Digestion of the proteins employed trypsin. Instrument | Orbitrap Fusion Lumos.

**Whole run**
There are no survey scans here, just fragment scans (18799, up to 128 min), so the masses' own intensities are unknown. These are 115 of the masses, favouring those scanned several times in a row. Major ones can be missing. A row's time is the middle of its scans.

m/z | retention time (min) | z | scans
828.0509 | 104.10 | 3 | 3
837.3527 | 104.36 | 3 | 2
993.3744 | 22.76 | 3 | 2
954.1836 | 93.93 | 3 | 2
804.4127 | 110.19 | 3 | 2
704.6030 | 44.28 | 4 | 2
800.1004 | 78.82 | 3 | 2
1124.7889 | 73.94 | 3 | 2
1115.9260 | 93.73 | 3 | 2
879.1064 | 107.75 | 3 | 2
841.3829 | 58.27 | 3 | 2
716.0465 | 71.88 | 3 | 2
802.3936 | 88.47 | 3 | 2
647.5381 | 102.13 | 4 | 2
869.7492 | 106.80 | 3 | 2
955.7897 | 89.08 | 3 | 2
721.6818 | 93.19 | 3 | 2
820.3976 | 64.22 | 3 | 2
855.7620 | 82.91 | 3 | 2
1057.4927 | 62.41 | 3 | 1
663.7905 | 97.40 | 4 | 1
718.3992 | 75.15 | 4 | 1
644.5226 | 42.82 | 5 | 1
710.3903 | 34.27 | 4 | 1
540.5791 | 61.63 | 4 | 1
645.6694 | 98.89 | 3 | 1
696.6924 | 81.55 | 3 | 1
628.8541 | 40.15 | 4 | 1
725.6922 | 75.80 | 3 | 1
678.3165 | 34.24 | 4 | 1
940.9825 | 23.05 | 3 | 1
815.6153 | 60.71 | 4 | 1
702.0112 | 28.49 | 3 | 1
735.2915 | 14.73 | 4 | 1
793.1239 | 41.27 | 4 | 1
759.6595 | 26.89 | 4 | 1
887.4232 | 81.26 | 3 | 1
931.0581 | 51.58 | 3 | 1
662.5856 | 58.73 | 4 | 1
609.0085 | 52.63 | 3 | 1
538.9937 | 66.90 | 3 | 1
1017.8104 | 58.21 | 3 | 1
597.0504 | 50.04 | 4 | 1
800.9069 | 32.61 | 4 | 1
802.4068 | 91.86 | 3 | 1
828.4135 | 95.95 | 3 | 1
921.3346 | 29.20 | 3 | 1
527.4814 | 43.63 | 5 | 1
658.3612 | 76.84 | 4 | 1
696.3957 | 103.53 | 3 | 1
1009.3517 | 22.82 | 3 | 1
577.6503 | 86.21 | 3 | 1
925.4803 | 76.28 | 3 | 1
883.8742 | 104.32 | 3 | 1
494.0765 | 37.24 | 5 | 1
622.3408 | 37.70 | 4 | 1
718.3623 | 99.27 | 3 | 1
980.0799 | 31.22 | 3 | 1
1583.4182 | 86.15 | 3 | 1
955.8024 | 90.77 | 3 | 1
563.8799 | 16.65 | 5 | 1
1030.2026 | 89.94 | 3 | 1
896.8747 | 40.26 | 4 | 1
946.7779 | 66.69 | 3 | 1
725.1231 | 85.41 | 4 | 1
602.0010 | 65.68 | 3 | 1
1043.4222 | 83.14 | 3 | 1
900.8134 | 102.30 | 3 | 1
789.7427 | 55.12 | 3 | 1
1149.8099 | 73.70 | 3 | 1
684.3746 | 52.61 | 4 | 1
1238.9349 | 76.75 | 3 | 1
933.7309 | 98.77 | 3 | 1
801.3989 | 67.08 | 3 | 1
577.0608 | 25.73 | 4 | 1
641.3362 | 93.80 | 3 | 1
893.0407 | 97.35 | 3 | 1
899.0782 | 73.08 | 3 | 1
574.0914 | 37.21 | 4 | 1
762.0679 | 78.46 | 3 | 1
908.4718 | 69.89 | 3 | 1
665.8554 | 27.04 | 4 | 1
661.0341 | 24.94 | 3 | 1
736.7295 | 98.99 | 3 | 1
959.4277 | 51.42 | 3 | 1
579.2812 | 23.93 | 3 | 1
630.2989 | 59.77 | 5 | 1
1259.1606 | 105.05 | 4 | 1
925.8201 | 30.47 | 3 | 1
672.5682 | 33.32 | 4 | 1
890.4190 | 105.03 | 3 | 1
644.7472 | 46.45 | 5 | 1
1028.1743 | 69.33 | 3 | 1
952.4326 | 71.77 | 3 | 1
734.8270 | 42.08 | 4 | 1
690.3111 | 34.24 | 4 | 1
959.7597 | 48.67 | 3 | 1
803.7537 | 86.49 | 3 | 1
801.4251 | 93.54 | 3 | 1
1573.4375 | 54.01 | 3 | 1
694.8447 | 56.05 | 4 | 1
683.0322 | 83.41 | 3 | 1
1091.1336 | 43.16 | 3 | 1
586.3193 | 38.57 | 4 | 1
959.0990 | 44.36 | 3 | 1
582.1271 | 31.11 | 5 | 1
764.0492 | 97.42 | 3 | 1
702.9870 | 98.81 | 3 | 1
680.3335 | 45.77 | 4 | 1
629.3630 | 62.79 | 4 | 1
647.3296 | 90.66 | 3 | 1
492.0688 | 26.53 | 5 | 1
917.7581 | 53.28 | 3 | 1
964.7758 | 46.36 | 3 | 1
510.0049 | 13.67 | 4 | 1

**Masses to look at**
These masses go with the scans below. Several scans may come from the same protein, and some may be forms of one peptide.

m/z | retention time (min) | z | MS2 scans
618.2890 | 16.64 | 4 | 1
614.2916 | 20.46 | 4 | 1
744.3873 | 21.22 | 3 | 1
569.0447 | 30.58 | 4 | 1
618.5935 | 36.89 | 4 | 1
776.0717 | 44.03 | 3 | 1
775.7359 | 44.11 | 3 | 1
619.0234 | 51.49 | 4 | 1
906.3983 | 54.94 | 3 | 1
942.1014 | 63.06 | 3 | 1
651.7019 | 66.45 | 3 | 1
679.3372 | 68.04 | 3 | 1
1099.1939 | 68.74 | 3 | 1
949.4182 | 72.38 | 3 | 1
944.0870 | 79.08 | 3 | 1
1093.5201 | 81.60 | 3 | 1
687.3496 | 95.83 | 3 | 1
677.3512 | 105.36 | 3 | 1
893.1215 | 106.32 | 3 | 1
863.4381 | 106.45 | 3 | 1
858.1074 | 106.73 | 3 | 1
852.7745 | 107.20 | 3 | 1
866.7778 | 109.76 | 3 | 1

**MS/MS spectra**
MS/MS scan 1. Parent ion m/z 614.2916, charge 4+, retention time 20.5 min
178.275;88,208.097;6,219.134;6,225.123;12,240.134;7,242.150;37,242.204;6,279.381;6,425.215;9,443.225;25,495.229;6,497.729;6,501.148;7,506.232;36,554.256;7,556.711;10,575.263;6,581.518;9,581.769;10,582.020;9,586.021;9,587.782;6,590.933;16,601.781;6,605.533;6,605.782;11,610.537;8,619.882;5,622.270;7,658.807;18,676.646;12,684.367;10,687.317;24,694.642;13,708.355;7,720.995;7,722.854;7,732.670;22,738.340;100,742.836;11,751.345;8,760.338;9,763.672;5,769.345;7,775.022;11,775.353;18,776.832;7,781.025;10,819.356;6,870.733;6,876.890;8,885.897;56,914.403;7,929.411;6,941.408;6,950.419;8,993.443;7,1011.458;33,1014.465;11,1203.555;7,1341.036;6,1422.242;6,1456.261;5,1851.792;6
Identified fragments: 219.134 -> y2 | 225.123 -> b2-NH3 | 242.150 -> b2 | 425.215 -> y4-H2O | 443.225 -> y4 | 506.232 -> y10++ | 586.021 -> y23++++ | 590.933 -> y18+++ | 658.807 -> y13++ | 676.646 -> y20+++ | 684.367 -> b6 | 687.317 -> y14++ | 738.340 -> y22+++ | 742.836 -> y15-NH3++ | 751.345 -> y15++ | 775.022 -> b23+++ | 775.353 -> b23+++ isotope | 781.025 -> y23+++ | 876.890 -> y18-H2O++ | 885.897 -> y18++ | 914.403 -> y9 | 941.408 -> y19-H2O++ | 950.419 -> y19++ | 993.443 -> y10-H2O | 1011.458 -> y10 | 1014.465 -> y20++
Suggested sequence: LQGQKEPGDQGPAHPPGADMSHSL
Match probability: 0.99
Lower-ranked matches: none close

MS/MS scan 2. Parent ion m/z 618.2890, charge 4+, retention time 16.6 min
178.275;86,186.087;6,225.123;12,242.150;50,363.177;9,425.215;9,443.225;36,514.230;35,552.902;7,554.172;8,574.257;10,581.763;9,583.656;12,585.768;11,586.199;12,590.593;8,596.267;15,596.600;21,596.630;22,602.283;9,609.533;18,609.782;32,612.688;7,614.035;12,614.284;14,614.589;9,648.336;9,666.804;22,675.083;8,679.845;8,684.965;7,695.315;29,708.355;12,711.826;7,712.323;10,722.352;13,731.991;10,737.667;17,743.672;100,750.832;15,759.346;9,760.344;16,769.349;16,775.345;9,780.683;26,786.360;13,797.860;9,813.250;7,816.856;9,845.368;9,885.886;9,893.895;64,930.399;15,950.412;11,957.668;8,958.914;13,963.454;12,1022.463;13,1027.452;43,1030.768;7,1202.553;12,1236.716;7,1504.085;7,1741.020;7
Against scan 1, this peptide measures about 15.99 Da heavier. Recurring here: that scan's b2 and y4. Shifted by that mass, divided by the ion's charge: that scan's y9 to 930.399, y10 to 1027.452, y10++ to 514.230, y13++ to 666.804, y14++ to 695.315.
Identified fragments: 186.087 -> int QG | 225.123 -> b2-NH3 | 242.150 -> b2 | 363.177 -> int GPAH | 425.215 -> y4-H2O | 443.225 -> y4 | 514.230 -> y10++ | 596.267 -> y18+++ | 596.600 -> y18+++ isotope | 614.035 -> precursor-NH3++++ | 614.284 -> precursor-NH3++++ isotope | 666.804 -> y13++ | 695.315 -> y14++ | 712.323 -> y7-CH4SO | 722.352 -> b14++ | 743.672 -> y22+++ | 750.832 -> y15-NH3++ | 759.346 -> y15++ | 769.349 -> y8-CH4SO | 786.360 -> y23+++ | 816.856 -> y16++ | 845.368 -> y17++ | 893.895 -> y18++ | 930.399 -> y9 | 963.454 -> y10-CH4SO | 1022.463 -> y20++ | 1027.452 -> y10
Suggested sequence: LQGQKEPGDQGPAHPPGADM[Oxidation]SHSL
Match probability: 0.65
Lower-ranked matches: LQGQKEPGDQGPAHPP[Oxidation]GADMSHSL (0.35)
The fragments leave the site open.

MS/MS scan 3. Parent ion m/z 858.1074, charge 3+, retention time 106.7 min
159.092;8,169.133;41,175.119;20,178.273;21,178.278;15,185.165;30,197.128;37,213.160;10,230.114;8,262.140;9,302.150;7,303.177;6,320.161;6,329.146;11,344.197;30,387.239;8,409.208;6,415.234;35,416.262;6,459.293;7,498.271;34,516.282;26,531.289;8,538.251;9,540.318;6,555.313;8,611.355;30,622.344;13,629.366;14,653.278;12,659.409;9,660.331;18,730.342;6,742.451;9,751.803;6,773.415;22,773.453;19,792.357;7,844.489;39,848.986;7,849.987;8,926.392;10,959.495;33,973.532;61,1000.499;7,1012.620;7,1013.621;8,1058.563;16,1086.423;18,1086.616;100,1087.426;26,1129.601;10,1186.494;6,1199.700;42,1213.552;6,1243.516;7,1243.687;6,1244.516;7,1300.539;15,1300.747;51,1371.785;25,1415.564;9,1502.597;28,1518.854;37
Identified fragments: 159.092 -> immonium W | 175.119 -> y1 | 303.177 -> y2 | 329.146 -> b3 | 416.262 -> y3 | 531.289 -> y4 | 555.313 -> b5 | 660.331 -> y5 | 773.415 -> y6 | 959.495 -> y7 | 1000.499 -> y17-H2O++ | 1058.563 -> y8 | 1129.601 -> y9 | 1213.552 -> b11-H2O
Suggested sequence: VNDLLW[Oxidation]NADSSVLAVWLEDLQR
Match probability: 0.65
Lower-ranked matches: none close

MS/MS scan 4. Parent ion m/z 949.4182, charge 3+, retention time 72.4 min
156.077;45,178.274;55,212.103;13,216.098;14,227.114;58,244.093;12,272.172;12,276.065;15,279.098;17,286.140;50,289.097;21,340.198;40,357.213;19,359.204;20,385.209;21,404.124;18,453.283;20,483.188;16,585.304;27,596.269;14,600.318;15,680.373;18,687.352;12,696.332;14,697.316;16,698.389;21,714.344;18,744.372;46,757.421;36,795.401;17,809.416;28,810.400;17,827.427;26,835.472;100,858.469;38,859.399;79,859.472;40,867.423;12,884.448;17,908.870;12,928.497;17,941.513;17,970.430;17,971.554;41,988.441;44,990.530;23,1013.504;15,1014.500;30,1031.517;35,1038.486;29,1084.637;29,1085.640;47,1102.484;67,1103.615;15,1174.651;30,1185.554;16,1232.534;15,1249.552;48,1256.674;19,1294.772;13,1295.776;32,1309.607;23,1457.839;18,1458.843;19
Identified fragments: 156.077 -> y1 | 216.098 -> int NT | 227.114 -> y2 | 244.093 -> int NE | 276.065 -> int DC[Carbamidomethyl] | 279.098 -> int YD | 286.140 -> b3 | 289.097 -> int C[Carbamidomethyl]Q | 340.198 -> y3 | 357.213 -> a4 | 385.209 -> b4 | 404.124 -> int DC[Carbamidomethyl]Q | 453.283 -> y4 | 483.188 -> int GFYD | 596.269 -> b7-NH3 | 600.318 -> y5 | 680.373 -> y7-CH4SO | 687.352 -> y6 | 696.332 -> b8-H2O | 697.316 -> b8-NH3 | 714.344 -> b8 | 744.372 -> y7 | 795.401 -> y8-CH4SO | 809.416 -> b9-H2O | 810.400 -> b9-NH3 | 827.427 -> b9 | 859.399 -> y8 | 867.423 -> b10-NH3 | 884.448 -> b10 | 970.430 -> y9-H2O | 988.441 -> y9 | 1013.504 -> b11-H2O | 1031.517 -> b11 | 1038.486 -> y10-CH4SO | 1102.484 -> y10 | 1185.554 -> y11-CH4SO | 1232.534 -> y11-NH3 | 1249.552 -> y11 | 1309.607 -> b13
Suggested sequence: VGEVGGNTLGFYDC[Carbamidomethyl]QFNEDGSM[Oxidation]IIAH
Match probability: 0.99
Lower-ranked matches: none close

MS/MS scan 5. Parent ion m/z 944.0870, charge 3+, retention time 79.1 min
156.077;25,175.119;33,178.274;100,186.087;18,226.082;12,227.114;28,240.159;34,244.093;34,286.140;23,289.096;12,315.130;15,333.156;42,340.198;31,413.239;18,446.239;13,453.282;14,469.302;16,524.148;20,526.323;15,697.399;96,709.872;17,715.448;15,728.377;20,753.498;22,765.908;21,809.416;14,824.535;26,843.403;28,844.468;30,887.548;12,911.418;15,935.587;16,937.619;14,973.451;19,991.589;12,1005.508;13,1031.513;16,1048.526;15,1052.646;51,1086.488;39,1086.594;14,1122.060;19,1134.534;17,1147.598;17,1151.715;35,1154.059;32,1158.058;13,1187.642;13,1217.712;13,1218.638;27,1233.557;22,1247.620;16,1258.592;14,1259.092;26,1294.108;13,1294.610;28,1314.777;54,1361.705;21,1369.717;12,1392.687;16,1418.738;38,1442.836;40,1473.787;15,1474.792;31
Relative to scan 4, the neutral mass is about 15.99 Da lighter. Shared peaks include scan 4's b3, b11, y1, y2, y3 and y4. Moved by the same mass: scan 4's y7 to 728.377, y8 to 843.403, y10 to 1086.488, y11 to 1233.557.
Identified fragments: 156.077 -> y1 | 227.114 -> y2 | 286.140 -> b3 | 340.198 -> y3 | 453.282 -> y4 | 728.377 -> y7 | 809.416 -> b9-H2O | 843.403 -> y8 | 1031.513 -> b11 | 1086.488 -> y10 | 1233.557 -> y11
Suggested sequence: VGEVGGNTLGFYDC[Carbamidomethyl]QFNEDGSMIIAH
Match probability: 0.90
Lower-ranked matches: none close

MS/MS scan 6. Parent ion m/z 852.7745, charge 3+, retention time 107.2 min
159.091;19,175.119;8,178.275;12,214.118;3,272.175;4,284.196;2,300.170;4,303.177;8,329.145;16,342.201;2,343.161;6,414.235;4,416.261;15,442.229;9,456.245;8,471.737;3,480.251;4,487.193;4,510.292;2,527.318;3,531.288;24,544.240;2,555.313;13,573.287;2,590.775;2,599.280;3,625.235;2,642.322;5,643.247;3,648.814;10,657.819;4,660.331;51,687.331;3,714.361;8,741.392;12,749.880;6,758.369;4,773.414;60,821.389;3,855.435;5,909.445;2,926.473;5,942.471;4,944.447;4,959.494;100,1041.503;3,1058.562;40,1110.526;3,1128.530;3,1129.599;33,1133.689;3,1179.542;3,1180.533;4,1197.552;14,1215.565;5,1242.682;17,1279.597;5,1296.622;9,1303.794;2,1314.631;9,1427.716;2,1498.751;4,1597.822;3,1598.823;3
Identified fragments: 159.091 -> immonium W | 175.119 -> y1 | 214.118 -> b2 | 272.175 -> int LW-CO | 284.196 -> int VLA | 300.170 -> int LW | 303.177 -> y2 | 329.145 -> b3 | 342.201 -> int DLL | 343.161 -> int NDL | 414.235 -> a4 | 416.261 -> y3 | 442.229 -> b4 | 456.245 -> int NDLL | 471.737 -> y7-NH3++ | 480.251 -> y7++ | 487.193 -> int WNAD | 527.318 -> a5 | 531.288 -> y4 | 544.240 -> int WLED | 555.313 -> b5 | 642.322 -> y5-H2O | 660.331 -> y5 | 741.392 -> b6 | 773.414 -> y6 | 855.435 -> b7 | 909.445 -> b8-NH3 | 926.473 -> b8 | 942.471 -> y7-NH3 | 959.494 -> y7 | 1041.503 -> b9 | 1058.562 -> y8 | 1110.526 -> b10-H2O | 1128.530 -> b10 | 1129.599 -> y9 | 1197.552 -> b11-H2O | 1215.565 -> b11 | 1242.682 -> y10 | 1296.622 -> b12-H2O | 1314.631 -> b12 | 1427.716 -> b13 | 1498.751 -> b14 | 1597.822 -> b15 | 1598.823 -> b15 isotope
Suggested sequence: VNDLLWNADSSVLAVWLEDLQR
Match probability: 0.99
Lower-ranked matches: none close

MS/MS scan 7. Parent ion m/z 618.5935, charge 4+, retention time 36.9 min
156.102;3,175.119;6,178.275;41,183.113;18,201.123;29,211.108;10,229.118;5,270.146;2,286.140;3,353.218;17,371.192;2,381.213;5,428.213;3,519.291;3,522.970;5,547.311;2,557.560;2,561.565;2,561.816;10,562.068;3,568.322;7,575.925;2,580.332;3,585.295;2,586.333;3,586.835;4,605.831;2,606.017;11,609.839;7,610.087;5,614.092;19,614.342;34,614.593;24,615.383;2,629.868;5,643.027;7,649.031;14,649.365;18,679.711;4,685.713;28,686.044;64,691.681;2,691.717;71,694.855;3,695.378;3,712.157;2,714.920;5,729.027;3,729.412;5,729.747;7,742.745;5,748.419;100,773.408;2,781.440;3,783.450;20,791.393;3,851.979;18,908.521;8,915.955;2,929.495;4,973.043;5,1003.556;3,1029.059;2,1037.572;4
Identified fragments: 175.119 -> y1 | 201.123 -> a2 | 211.108 -> b2-H2O | 229.118 -> b2 | 286.140 -> b3 | 371.192 -> int IQE | 381.213 -> b4-H2O | 428.213 -> int GIQE | 547.311 -> y17++++ | 561.565 -> y18++++ | 568.322 -> y13+++ | 580.332 -> y9++ | 586.333 -> y19++++ | 606.017 -> y14+++ | 614.092 -> precursor-H2O++++ | 614.342 -> precursor-NH3++++ | 614.593 -> precursor-NH3++++ isotope | 615.383 -> y5 | 629.868 -> y10++ | 649.031 -> y15+++ | 649.365 -> y15+++ isotope | 691.717 -> y16+++ | 714.920 -> y11++ | 729.412 -> y17+++ | 729.747 -> y17+++ isotope | 748.419 -> y18+++ | 781.440 -> y19+++ | 783.450 -> y12++ | 851.979 -> y13++ | 908.521 -> y14++ | 973.043 -> y15++ | 1003.556 -> y8
Suggested sequence: EVGIQEIHHK[Acetyl]VRPYQVELVR
Match probability: 0.90
Lower-ranked matches: none close

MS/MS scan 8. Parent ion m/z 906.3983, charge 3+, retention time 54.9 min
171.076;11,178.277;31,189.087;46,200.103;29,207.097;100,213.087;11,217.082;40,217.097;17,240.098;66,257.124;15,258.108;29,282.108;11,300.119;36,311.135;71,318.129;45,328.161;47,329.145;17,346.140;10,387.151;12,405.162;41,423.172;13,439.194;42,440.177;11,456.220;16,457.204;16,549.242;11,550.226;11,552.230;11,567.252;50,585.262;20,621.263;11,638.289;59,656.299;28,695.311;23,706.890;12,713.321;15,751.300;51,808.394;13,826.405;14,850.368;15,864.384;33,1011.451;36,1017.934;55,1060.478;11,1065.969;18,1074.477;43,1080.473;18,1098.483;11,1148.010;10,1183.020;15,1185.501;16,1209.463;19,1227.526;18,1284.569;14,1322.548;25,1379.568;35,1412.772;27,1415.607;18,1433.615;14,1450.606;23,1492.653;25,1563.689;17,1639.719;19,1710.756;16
Identified fragments: 189.087 -> y2-H2O | 200.103 -> int QA | 207.097 -> y2 | 217.082 -> int ES | 240.098 -> b2-H2O | 257.124 -> int QQ | 258.108 -> b2 | 311.135 -> b3-H2O | 318.129 -> y3-H2O | 328.161 -> int QAQ | 329.145 -> b3 | 405.162 -> y4-H2O | 423.172 -> y4 | 439.194 -> b4-H2O | 440.177 -> b4-NH3 | 456.220 -> int QAQQ | 457.204 -> b4 | 549.242 -> int PHGQE | 552.230 -> y5-H2O | 567.252 -> b5-H2O | 585.262 -> b5 | 638.289 -> b6-H2O | 656.299 -> b6 | 695.311 -> b7-H2O | 713.321 -> b7 | 808.394 -> b8-H2O | 826.405 -> b8 | 1017.934 -> b19++ | 1065.969 -> b20-NH3++ | 1074.477 -> b20++ | 1148.010 -> b21++ | 1183.020 -> b22-NH3++ | 1185.501 -> b11 | 1284.569 -> b12 | 1415.607 -> y13-H2O | 1433.615 -> y13
Suggested sequence: EQAQQAGLDDEVPHGQESDLFSETS
Match probability: 0.99
Lower-ranked matches: none close

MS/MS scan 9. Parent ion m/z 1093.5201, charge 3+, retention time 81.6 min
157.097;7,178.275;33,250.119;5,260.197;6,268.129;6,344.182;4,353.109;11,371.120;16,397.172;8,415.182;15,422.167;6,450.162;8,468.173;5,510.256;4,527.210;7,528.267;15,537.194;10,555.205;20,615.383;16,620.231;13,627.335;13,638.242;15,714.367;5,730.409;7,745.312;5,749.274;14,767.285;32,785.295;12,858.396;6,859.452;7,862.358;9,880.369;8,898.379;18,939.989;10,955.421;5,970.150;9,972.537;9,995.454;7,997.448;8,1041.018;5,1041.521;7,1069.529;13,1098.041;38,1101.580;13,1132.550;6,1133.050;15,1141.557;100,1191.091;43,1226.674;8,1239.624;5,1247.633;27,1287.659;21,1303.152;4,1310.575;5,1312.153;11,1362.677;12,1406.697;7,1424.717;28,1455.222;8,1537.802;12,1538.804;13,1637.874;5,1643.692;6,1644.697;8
Identified fragments: 260.197 -> y2 | 344.182 -> int TEL | 353.109 -> b4-H2O | 371.120 -> b4 | 415.182 -> int PSTE | 450.162 -> b5-H2O | 468.173 -> b5 | 527.210 -> a6 | 528.267 -> int PSTEL | 537.194 -> b6-H2O | 555.205 -> b6 | 615.383 -> y5 | 627.335 -> int PSTELV | 638.242 -> b7-H2O | 730.409 -> y6 | 767.285 -> b8-H2O | 785.295 -> b8 | 859.452 -> y7 | 880.369 -> b9-H2O | 898.379 -> b9 | 939.989 -> y15++ | 972.537 -> y8 | 997.448 -> b10 | 1041.018 -> y17++ | 1041.521 -> y17++ isotope | 1069.529 -> y18++ | 1098.041 -> y19++ | 1101.580 -> y9 | 1132.550 -> y20-H2O++ | 1133.050 -> y20-NH3++ | 1141.557 -> y20++ | 1191.091 -> y21++ | 1247.633 -> y22++ | 1287.659 -> y10 | 1303.152 -> y23-H2O++ | 1312.153 -> y23++ | 1362.677 -> y24++ | 1406.697 -> y11-H2O | 1424.717 -> y11 | 1537.802 -> y12 | 1538.804 -> y12 isotope
Suggested sequence: [Gln->pyro-Glu]-QDGSPSTELVSGGSDNQVIHWEIEDNQLLK
Match probability: 0.99
Lower-ranked matches: none close

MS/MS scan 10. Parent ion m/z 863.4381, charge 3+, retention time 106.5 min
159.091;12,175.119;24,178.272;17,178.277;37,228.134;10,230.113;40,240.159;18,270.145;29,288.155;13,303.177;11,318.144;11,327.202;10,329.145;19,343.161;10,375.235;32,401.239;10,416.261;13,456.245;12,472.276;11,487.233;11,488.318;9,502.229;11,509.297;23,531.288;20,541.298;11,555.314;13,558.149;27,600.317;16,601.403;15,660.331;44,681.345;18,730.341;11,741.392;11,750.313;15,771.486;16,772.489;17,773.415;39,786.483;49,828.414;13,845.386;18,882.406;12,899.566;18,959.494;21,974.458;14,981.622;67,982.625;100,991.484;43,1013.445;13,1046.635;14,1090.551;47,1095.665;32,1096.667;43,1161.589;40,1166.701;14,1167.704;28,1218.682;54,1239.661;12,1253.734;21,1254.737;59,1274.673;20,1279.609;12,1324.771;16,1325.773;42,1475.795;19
Compared with scan 6, this peptide measures about 31.99 Da heavier. Recurring here: that scan's b5, b6, y1, y2, y3, y4, y5 and y6. Shifted by that mass: that scan's y7 to 991.484, y8 to 1090.551, y9 to 1161.589, y10 to 1274.673.
Identified fragments: 159.091 -> immonium W | 175.119 -> y1 | 303.177 -> y2 | 329.145 -> b3 | 343.161 -> int NDL | 416.261 -> y3 | 456.245 -> int NDLL | 531.288 -> y4 | 555.314 -> b5 | 660.331 -> y5 | 741.392 -> b6 | 773.415 -> y6 | 974.458 -> y7-NH3 | 991.484 -> y7 | 1090.551 -> y8 | 1161.589 -> y9 | 1274.673 -> y10
Suggested sequence: VNDLLWNADSSVLAVW[Dioxidation]LEDLQR
Match probability: 0.90
Lower-ranked matches: none close

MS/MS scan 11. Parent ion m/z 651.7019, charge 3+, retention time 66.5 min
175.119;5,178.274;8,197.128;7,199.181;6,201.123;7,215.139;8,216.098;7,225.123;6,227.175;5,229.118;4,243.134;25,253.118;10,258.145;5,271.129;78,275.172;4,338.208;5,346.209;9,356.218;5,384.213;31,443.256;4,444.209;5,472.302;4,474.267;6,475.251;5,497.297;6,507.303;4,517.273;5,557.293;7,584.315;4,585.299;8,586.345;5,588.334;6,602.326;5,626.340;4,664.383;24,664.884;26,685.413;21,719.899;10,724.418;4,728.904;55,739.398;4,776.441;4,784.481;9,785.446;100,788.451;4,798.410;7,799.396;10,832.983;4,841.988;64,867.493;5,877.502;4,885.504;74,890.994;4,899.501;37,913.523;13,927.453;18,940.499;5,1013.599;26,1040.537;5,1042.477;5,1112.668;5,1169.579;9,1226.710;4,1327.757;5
Identified fragments: 199.181 -> int II-CO | 201.123 -> int SI | 216.098 -> int TN | 227.175 -> int II | 229.118 -> int DI | 243.134 -> a2 | 253.118 -> b2-H2O | 258.145 -> y2-NH3 | 271.129 -> b2 | 275.172 -> y2 | 346.209 -> y3 | 356.218 -> a3 | 384.213 -> b3 | 443.256 -> y8++ | 444.209 -> int ETNV | 475.251 -> y4 | 497.297 -> b4 | 507.303 -> y9++ | 588.334 -> y5 | 626.340 -> b5 | 664.383 -> y12++ | 664.884 -> y12++ isotope | 719.899 -> y13-H2O++ | 728.904 -> y13++ | 776.441 -> y14-H2O++ | 785.446 -> y14++ | 788.451 -> y7 | 832.983 -> y15-H2O++ | 841.988 -> y15++ | 867.493 -> y8-H2O | 885.504 -> y8 | 890.994 -> y16-NH3++ | 899.501 -> y16++ | 940.499 -> b8 | 1013.599 -> y9 | 1112.668 -> y10 | 1226.710 -> y11 | 1327.757 -> y12
Suggested sequence: [Acetyl]-LDIIETNVKPSILEAQK
Match probability: 0.65
Lower-ranked matches: none close

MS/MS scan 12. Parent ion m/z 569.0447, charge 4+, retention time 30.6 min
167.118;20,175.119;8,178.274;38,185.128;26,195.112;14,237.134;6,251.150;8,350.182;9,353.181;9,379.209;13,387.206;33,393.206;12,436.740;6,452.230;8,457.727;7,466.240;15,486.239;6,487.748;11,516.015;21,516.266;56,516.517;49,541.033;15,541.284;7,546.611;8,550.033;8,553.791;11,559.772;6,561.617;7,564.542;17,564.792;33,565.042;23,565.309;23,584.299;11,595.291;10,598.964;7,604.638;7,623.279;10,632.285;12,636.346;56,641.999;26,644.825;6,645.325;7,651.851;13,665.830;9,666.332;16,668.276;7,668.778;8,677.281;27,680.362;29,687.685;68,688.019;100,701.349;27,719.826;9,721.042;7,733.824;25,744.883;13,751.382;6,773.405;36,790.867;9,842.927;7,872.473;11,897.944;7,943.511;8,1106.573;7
Identified fragments: 175.119 -> y1 | 185.128 -> a2 | 195.112 -> b2-H2O | 237.134 -> int VH | 251.150 -> int HL | 350.182 -> b3 | 379.209 -> int HLQ | 387.206 -> y6++ | 393.206 -> b7++ | 436.740 -> y7++ | 457.727 -> b8++ | 466.240 -> y3 | 486.239 -> b9++ | 516.015 -> y18++++ | 546.611 -> b15+++ | 553.791 -> y9++ | 561.617 -> y15+++ | 564.542 -> precursor-H2O++++ | 564.792 -> precursor-NH3++++ | 565.042 -> precursor-NH3++++ isotope | 565.309 -> y4 | 584.299 -> b11++ | 636.346 -> y5 | 641.999 -> y17+++ | 651.851 -> y11++ | 665.830 -> b12++ | 680.362 -> y12++ | 687.685 -> y18+++ | 688.019 -> y18+++ isotope | 701.349 -> b13++ | 744.883 -> y13++ | 773.405 -> y6 | 872.473 -> y7 | 943.511 -> y8 | 1106.573 -> y9
Suggested sequence: [Acetyl]-AVHLQGHEGPVYAVHAVYQR
Match probability: 0.55
Lower-ranked matches: none close

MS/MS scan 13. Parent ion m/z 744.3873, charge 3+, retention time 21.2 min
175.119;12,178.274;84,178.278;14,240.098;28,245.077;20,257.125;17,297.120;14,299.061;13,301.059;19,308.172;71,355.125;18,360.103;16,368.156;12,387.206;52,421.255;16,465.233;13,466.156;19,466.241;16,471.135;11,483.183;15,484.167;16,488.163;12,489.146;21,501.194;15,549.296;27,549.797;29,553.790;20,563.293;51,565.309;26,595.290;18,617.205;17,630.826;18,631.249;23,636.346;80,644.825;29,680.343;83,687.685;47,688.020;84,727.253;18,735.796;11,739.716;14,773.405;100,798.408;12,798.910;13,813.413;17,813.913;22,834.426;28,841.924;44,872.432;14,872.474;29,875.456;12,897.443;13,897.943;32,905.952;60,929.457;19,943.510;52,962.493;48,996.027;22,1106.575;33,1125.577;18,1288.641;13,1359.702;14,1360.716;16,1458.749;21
Identified fragments: 175.119 -> y1 | 308.172 -> b3 | 387.206 -> y6++ | 421.255 -> b4 | 465.233 -> b9++ | 466.241 -> y3 | 553.790 -> y9++ | 563.293 -> b11++ | 565.309 -> y4 | 636.346 -> y5 | 644.825 -> b12++ | 680.343 -> b13++ | 687.685 -> y18+++ | 688.020 -> y18+++ isotope | 773.405 -> y6 | 798.408 -> b15++ | 798.910 -> b15++ isotope | 813.413 -> y14++ | 813.913 -> y14++ isotope | 841.924 -> y15++ | 872.432 -> b8 | 872.474 -> y7 | 897.443 -> y16-NH3++ | 905.952 -> y16++ | 929.457 -> b9 | 943.510 -> y8 | 962.493 -> y17++ | 1106.575 -> y9 | 1125.577 -> b11 | 1288.641 -> b12 | 1458.749 -> b14
Suggested sequence: AVHLQGHEGPVYAVHAVYQR
Match probability: 0.99
Lower-ranked matches: none close

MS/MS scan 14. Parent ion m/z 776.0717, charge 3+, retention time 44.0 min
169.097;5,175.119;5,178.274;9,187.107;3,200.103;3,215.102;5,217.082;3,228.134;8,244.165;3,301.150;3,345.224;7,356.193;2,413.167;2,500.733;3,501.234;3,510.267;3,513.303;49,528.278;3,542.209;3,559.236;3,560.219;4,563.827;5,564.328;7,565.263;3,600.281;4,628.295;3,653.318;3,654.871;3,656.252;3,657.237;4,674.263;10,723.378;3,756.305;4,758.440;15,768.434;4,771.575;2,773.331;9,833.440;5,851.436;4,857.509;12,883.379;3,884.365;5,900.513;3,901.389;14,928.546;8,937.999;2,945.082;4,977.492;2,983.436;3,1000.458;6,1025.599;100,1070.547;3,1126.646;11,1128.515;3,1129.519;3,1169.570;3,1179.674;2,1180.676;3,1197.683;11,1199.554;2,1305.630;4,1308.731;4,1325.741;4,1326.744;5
Identified fragments: no ion series assigned
Suggested sequence: none found

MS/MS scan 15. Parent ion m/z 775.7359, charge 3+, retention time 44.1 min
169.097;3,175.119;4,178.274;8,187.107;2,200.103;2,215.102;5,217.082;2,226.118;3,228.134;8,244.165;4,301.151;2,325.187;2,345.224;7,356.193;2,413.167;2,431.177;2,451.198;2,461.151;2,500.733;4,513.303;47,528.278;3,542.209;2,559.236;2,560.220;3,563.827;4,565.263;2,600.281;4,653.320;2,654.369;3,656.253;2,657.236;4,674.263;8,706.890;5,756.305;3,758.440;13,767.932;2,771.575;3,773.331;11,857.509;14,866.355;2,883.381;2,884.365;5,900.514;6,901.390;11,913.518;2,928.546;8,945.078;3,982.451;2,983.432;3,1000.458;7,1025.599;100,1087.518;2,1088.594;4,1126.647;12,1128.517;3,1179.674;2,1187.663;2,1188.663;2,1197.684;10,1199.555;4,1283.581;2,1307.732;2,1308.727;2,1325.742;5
Identified fragments: no ion series assigned
Suggested sequence: unknown

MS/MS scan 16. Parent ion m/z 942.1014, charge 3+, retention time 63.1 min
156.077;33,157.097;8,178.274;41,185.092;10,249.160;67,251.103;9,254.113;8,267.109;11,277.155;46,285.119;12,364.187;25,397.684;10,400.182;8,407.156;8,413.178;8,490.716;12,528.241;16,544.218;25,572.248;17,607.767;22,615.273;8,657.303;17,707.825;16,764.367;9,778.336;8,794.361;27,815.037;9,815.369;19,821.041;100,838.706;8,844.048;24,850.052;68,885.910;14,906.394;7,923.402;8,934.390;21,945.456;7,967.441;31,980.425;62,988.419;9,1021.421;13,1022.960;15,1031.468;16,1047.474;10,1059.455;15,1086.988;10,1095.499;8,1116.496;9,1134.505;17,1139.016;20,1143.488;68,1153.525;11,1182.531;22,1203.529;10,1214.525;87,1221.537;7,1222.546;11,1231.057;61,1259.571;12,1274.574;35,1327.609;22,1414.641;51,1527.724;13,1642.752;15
Identified fragments: 156.077 -> y1 | 157.097 -> int SP-CO | 185.092 -> int SP | 249.160 -> a2 | 251.103 -> int YS | 267.109 -> y2-H2O | 277.155 -> b2 | 285.119 -> y2 | 364.187 -> b3 | 397.684 -> y6++ | 400.182 -> int PSSQ | 407.156 -> int YQD | 413.178 -> y3 | 490.716 -> y8++ | 528.241 -> int PSSQQ | 544.218 -> y4 | 572.248 -> y9++ | 607.767 -> y10++ | 657.303 -> y5 | 707.825 -> y12++ | 764.367 -> y13++ | 794.361 -> y6 | 821.041 -> y21+++ | 850.052 -> y22+++ | 885.910 -> y15++ | 923.402 -> y7 | 967.441 -> y16++ | 980.425 -> y8 | 1022.960 -> y17-NH3++ | 1031.468 -> y17++ | 1086.988 -> y18-NH3++ | 1095.499 -> y18++ | 1139.016 -> y19++ | 1143.488 -> y9 | 1214.525 -> y10 | 1222.546 -> y21-NH3++ | 1231.057 -> y21++ | 1274.574 -> y22++ | 1327.609 -> y11 | 1414.641 -> y12 | 1527.724 -> y13 | 1642.752 -> y14
Suggested sequence: LYSPSSQQYQDISIAYGEHLMQEH
Match probability: 0.99
Lower-ranked matches: none close

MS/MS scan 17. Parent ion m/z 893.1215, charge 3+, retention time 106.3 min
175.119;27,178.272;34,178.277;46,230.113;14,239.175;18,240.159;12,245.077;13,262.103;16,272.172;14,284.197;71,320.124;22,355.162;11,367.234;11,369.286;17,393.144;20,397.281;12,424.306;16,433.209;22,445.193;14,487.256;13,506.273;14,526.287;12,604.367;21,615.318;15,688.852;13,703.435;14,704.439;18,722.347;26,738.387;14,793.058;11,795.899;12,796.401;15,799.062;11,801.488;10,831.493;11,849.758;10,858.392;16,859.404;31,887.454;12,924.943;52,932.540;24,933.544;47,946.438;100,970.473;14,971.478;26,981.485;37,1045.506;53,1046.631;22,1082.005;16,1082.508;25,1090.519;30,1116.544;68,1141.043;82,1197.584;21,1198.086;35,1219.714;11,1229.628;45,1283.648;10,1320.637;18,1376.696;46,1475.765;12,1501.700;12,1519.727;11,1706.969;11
Identified fragments: 175.119 -> y1 | 245.077 -> int ED | 272.172 -> y2 | 284.197 -> b3 | 320.124 -> int TW[Dioxidation] | 369.286 -> a4 | 397.281 -> b4 | 433.209 -> int LTW[Dioxidation] | 506.273 -> y4 | 615.318 -> y11++ | 688.852 -> y12++ | 722.347 -> y6 | 738.387 -> y13++ | 795.899 -> y14++ | 796.401 -> y14++ isotope | 859.404 -> y7 | 887.454 -> precursor-NH3+++ | 924.943 -> y16++ | 946.438 -> y8 | 981.485 -> y17++ | 1045.506 -> y9 | 1082.005 -> y18-NH3++ | 1082.508 -> y18-NH3++ isotope | 1090.519 -> y18++ | 1116.544 -> y10 | 1141.043 -> y19++ | 1197.584 -> y20++ | 1198.086 -> y20++ isotope | 1229.628 -> y11 | 1283.648 -> b11-H2O | 1376.696 -> y12 | 1475.765 -> y13
Suggested sequence: LGLLTW[Dioxidation]IEEDVFLAVSHSEFSPR
Match probability: 0.90
Lower-ranked matches: none close

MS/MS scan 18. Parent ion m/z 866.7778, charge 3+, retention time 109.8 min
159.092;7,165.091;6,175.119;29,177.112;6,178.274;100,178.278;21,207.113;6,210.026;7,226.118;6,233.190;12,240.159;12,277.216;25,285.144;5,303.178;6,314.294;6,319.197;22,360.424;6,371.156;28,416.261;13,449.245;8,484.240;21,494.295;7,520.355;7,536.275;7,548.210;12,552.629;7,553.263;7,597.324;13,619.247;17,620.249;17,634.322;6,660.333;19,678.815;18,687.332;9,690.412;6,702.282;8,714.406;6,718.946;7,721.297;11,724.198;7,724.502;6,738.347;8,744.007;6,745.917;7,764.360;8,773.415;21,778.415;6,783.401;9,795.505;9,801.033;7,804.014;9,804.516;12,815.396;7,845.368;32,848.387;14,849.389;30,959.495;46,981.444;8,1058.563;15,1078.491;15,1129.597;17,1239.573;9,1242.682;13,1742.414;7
Against scan 6, the neutral mass is about 42.01 Da heavier. Shared peaks include that scan's y2, y3, y5, y6, y7, y8, y9 and y10. Moved by the same mass: scan 6's b3 to 371.156, b4 to 484.240, b5 to 597.324, b6 to 783.401.
Identified fragments: 159.092 -> immonium W | 175.119 -> y1 | 303.178 -> y2 | 371.156 -> b3 | 416.261 -> y3 | 484.240 -> b4 | 597.324 -> b5 | 660.333 -> y5 | 773.415 -> y6 | 783.401 -> b6 | 959.495 -> y7 | 1058.563 -> y8 | 1129.597 -> y9 | 1239.573 -> b11-H2O | 1242.682 -> y10
Suggested sequence: [Acetyl]-VNDLLWNADSSVLAVWLEDLQR
Match probability: 0.85
Lower-ranked matches: none close

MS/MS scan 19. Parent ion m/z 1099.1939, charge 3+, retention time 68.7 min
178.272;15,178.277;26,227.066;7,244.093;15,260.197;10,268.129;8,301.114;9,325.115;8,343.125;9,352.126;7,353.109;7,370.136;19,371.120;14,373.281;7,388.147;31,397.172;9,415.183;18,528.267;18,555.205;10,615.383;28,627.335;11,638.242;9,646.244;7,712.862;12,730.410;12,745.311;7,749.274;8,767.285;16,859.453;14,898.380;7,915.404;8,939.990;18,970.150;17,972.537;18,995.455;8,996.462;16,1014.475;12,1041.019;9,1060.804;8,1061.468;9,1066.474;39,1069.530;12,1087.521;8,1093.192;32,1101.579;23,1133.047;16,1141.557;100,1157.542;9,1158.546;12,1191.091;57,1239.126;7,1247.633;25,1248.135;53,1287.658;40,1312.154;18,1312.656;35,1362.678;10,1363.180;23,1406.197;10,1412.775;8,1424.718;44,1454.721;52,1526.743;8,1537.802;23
Relative to scan 9, the neutral mass is about 17.02 Da heavier. The peaks in common include scan 9's y15++, y17++, y18++, y20++, y21++, y22++, y23++ and y24++. Moved by the same mass: scan 9's b4 to 388.147, b9 to 915.404, b10 to 1014.475.
Identified fragments: 227.066 -> b2-NH3 | 244.093 -> b2 | 260.197 -> y2 | 301.114 -> b3 | 370.136 -> b4-H2O | 371.120 -> b4-NH3 | 373.281 -> y3 | 388.147 -> b4 | 415.183 -> int PSTE | 528.267 -> int PSTEL | 555.205 -> b6-NH3 | 615.383 -> y5 | 627.335 -> int PSTELV | 712.862 -> y11++ | 730.410 -> y6 | 859.453 -> y7 | 898.380 -> b9-NH3 | 915.404 -> b9 | 939.990 -> y15++ | 972.537 -> y8 | 996.462 -> b10-H2O | 1014.475 -> b10 | 1041.019 -> y17++ | 1069.530 -> y18++ | 1093.192 -> precursor-H2O+++ | 1101.579 -> y9 | 1133.047 -> y20-NH3++ | 1141.557 -> y20++ | 1191.091 -> y21++ | 1239.126 -> y22-NH3++ | 1247.633 -> y22++ | 1248.135 -> y22++ isotope | 1287.658 -> y10 | 1312.154 -> y23++ | 1312.656 -> y23++ isotope | 1362.678 -> y24++ | 1363.180 -> y24++ isotope | 1406.197 -> y25++ | 1424.718 -> y11 | 1454.721 -> y26++ | 1526.743 -> y28++ | 1537.802 -> y12
Suggested sequence: QDGSPSTELVSGGSDNQVIHWEIEDNQLLK
Match probability: 0.99
Lower-ranked matches: none close

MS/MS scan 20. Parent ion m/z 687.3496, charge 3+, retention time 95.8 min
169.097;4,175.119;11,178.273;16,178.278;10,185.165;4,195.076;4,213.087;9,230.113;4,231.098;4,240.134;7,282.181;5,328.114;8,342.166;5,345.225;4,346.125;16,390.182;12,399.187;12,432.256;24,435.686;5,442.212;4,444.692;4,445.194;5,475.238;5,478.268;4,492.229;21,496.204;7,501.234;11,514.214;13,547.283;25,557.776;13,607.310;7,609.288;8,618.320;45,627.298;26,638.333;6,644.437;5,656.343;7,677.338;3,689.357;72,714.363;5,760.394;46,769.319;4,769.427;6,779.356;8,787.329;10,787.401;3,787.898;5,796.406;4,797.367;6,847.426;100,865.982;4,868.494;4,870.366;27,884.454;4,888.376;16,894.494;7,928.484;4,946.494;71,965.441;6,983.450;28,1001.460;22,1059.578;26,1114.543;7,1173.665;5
Identified fragments: 169.097 -> int PA | 175.119 -> y1 | 213.087 -> b2-H2O | 230.113 -> int SAA | 231.098 -> b2 | 282.181 -> int PAL | 328.114 -> b3-H2O | 345.225 -> y3 | 346.125 -> b3 | 432.256 -> y4 | 442.212 -> int PALC[Carbamidomethyl] | 496.204 -> b5-H2O | 514.214 -> b5 | 547.283 -> y5 | 609.288 -> b6-H2O | 618.320 -> y6 | 627.298 -> b6 | 656.343 -> int PALC[Carbamidomethyl]TL | 689.357 -> y7 | 760.394 -> y8 | 769.319 -> b7-H2O | 787.329 -> b7 | 847.426 -> y9 | 870.366 -> b8-H2O | 888.376 -> b8 | 928.484 -> y10-H2O | 946.494 -> y10 | 983.450 -> b9-H2O | 1001.460 -> b9 | 1059.578 -> y11 | 1114.543 -> b10
Suggested sequence: [Acetyl]-TSDPALC[Carbamidomethyl]TLIVSAAADSAVR
Match probability: 0.70
Lower-ranked matches: none close

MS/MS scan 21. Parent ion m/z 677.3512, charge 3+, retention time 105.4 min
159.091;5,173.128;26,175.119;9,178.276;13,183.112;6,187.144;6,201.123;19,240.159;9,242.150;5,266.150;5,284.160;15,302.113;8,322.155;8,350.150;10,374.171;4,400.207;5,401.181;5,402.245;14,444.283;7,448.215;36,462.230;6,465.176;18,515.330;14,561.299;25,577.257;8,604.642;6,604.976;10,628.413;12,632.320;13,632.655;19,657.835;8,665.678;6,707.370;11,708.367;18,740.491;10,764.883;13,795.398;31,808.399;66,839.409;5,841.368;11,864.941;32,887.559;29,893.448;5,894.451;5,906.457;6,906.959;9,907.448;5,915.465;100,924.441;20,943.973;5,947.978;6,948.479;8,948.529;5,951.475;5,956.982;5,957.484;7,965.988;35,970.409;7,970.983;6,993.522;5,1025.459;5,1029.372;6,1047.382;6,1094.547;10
Identified fragments: no ion series assigned
Suggested sequence: not identified

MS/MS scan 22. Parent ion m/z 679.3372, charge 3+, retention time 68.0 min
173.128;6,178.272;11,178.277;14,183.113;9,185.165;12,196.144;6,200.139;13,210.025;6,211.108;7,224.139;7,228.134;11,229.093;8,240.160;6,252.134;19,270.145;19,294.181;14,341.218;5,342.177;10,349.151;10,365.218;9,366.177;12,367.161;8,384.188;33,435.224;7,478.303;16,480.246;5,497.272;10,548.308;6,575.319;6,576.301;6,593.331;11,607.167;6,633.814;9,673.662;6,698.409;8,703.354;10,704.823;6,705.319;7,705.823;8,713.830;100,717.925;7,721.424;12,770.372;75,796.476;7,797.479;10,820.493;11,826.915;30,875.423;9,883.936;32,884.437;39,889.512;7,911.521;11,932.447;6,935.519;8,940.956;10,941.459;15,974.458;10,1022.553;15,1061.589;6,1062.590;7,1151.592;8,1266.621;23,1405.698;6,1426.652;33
Identified fragments: 183.113 -> y3++ | 200.139 -> int NL-CO | 228.134 -> int NL | 229.093 -> int NN | 252.134 -> b2-H2O | 270.145 -> b2 | 294.181 -> y2 | 341.218 -> int NLI | 342.177 -> int NNL | 365.218 -> y3 | 366.177 -> b3-H2O | 367.161 -> b3-NH3 | 384.188 -> b3 | 478.303 -> y4 | 480.246 -> b4-NH3 | 497.272 -> b4 | 575.319 -> y5-H2O | 576.301 -> y10++ | 593.331 -> y5 | 633.814 -> y11++ | 673.662 -> precursor-NH3+++ | 704.823 -> y12-H2O++ | 705.319 -> y12-NH3++ | 705.823 -> y12-NH3++ isotope | 713.830 -> y12++ | 721.424 -> y6 | 820.493 -> y7 | 826.915 -> y14++ | 875.423 -> y15-NH3++ | 883.936 -> y15++ | 884.437 -> y15++ isotope | 932.447 -> y16-NH3++ | 935.519 -> y8 | 940.956 -> y16++ | 941.459 -> y16++ isotope | 1022.553 -> y9 | 1151.592 -> y10 | 1266.621 -> y11 | 1426.652 -> y12
Suggested sequence: [Acetyl]-LNNLIC[Carbamidomethyl]DESDVKDLAFK
Match probability: 0.50
Lower-ranked matches: none close

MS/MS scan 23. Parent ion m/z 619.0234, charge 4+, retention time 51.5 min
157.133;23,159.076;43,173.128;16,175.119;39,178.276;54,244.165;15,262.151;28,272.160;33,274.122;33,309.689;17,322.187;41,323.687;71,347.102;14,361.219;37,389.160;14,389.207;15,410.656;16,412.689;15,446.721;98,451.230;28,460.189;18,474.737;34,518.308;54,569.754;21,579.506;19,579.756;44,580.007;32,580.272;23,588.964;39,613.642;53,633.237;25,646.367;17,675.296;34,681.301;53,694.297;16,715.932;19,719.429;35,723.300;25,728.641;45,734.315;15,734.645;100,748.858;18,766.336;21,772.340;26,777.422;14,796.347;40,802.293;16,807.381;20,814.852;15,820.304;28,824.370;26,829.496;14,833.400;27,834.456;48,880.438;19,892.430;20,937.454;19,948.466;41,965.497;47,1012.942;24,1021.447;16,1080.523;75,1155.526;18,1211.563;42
Identified fragments: 159.076 -> b2 | 175.119 -> y1 | 244.165 -> a3 | 272.160 -> b3 | 322.187 -> y2 | 347.102 -> int C[Carbamidomethyl]GE | 410.656 -> y6++ | 451.230 -> y3 | 460.189 -> y7++ | 579.506 -> y19++++ | 579.756 -> y19++++ isotope | 580.007 -> y19++++ 2nd isotope | 580.272 -> y4 | 633.237 -> y10++ | 681.301 -> y17+++ | 734.645 -> y18+++ | 772.340 -> y19+++ | 802.293 -> y6-H2O | 814.852 -> y13++ | 820.304 -> y6 | 1012.942 -> y17-NH3++ | 1021.447 -> y17++
Suggested sequence: SALC[Carbamidomethyl]GEQVHILGC[Carbamidomethyl]EVSEEEFR with an aluminium ion in place of three protons (+23.958 Da); the site is not settled
Match probability: 0.90
Lower-ranked matches: none close

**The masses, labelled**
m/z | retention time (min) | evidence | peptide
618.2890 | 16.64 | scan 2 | LQGQKEPGDQGPAHPPGADM[Oxidation]SHSL (site uncertain)
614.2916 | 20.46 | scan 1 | LQGQKEPGDQGPAHPPGADMSHSL
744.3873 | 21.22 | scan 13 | AVHLQGHEGPVYAVHAVYQR
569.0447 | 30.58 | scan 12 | [Acetyl]-AVHLQGHEGPVYAVHAVYQR (uncertain)
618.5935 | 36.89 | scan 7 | EVGIQEIHHK[Acetyl]VRPYQVELVR
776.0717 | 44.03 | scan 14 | unassigned
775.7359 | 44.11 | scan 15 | unassigned
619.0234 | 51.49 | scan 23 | SALC[Carbamidomethyl]GEQVHILGC[Carbamidomethyl]EVSEEEFR + an aluminium ion in place of three protons (+23.958 Da) (site open)
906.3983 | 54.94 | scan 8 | EQAQQAGLDDEVPHGQESDLFSETS
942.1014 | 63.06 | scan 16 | LYSPSSQQYQDISIAYGEHLMQEH
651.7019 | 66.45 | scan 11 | [Acetyl]-LDIIETNVKPSILEAQK (uncertain)
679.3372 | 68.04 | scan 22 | [Acetyl]-LNNLIC[Carbamidomethyl]DESDVKDLAFK (only a guess)
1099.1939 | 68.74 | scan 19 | QDGSPSTELVSGGSDNQVIHWEIEDNQLLK
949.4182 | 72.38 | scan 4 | VGEVGGNTLGFYDC[Carbamidomethyl]QFNEDGSM[Oxidation]IIAH
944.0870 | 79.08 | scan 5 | VGEVGGNTLGFYDC[Carbamidomethyl]QFNEDGSMIIAH
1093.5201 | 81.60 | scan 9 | [Gln->pyro-Glu]-QDGSPSTELVSGGSDNQVIHWEIEDNQLLK
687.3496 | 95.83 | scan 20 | [Acetyl]-TSDPALC[Carbamidomethyl]TLIVSAAADSAVR (uncertain)
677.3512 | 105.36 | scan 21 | unassigned
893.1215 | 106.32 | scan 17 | LGLLTW[Dioxidation]IEEDVFLAVSHSEFSPR
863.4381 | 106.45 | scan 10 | VNDLLWNADSSVLAVW[Dioxidation]LEDLQR
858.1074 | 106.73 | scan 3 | VNDLLW[Oxidation]NADSSVLAVWLEDLQR (uncertain)
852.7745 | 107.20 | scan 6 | VNDLLWNADSSVLAVWLEDLQR
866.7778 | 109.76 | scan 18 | [Acetyl]-VNDLLWNADSSVLAVWLEDLQR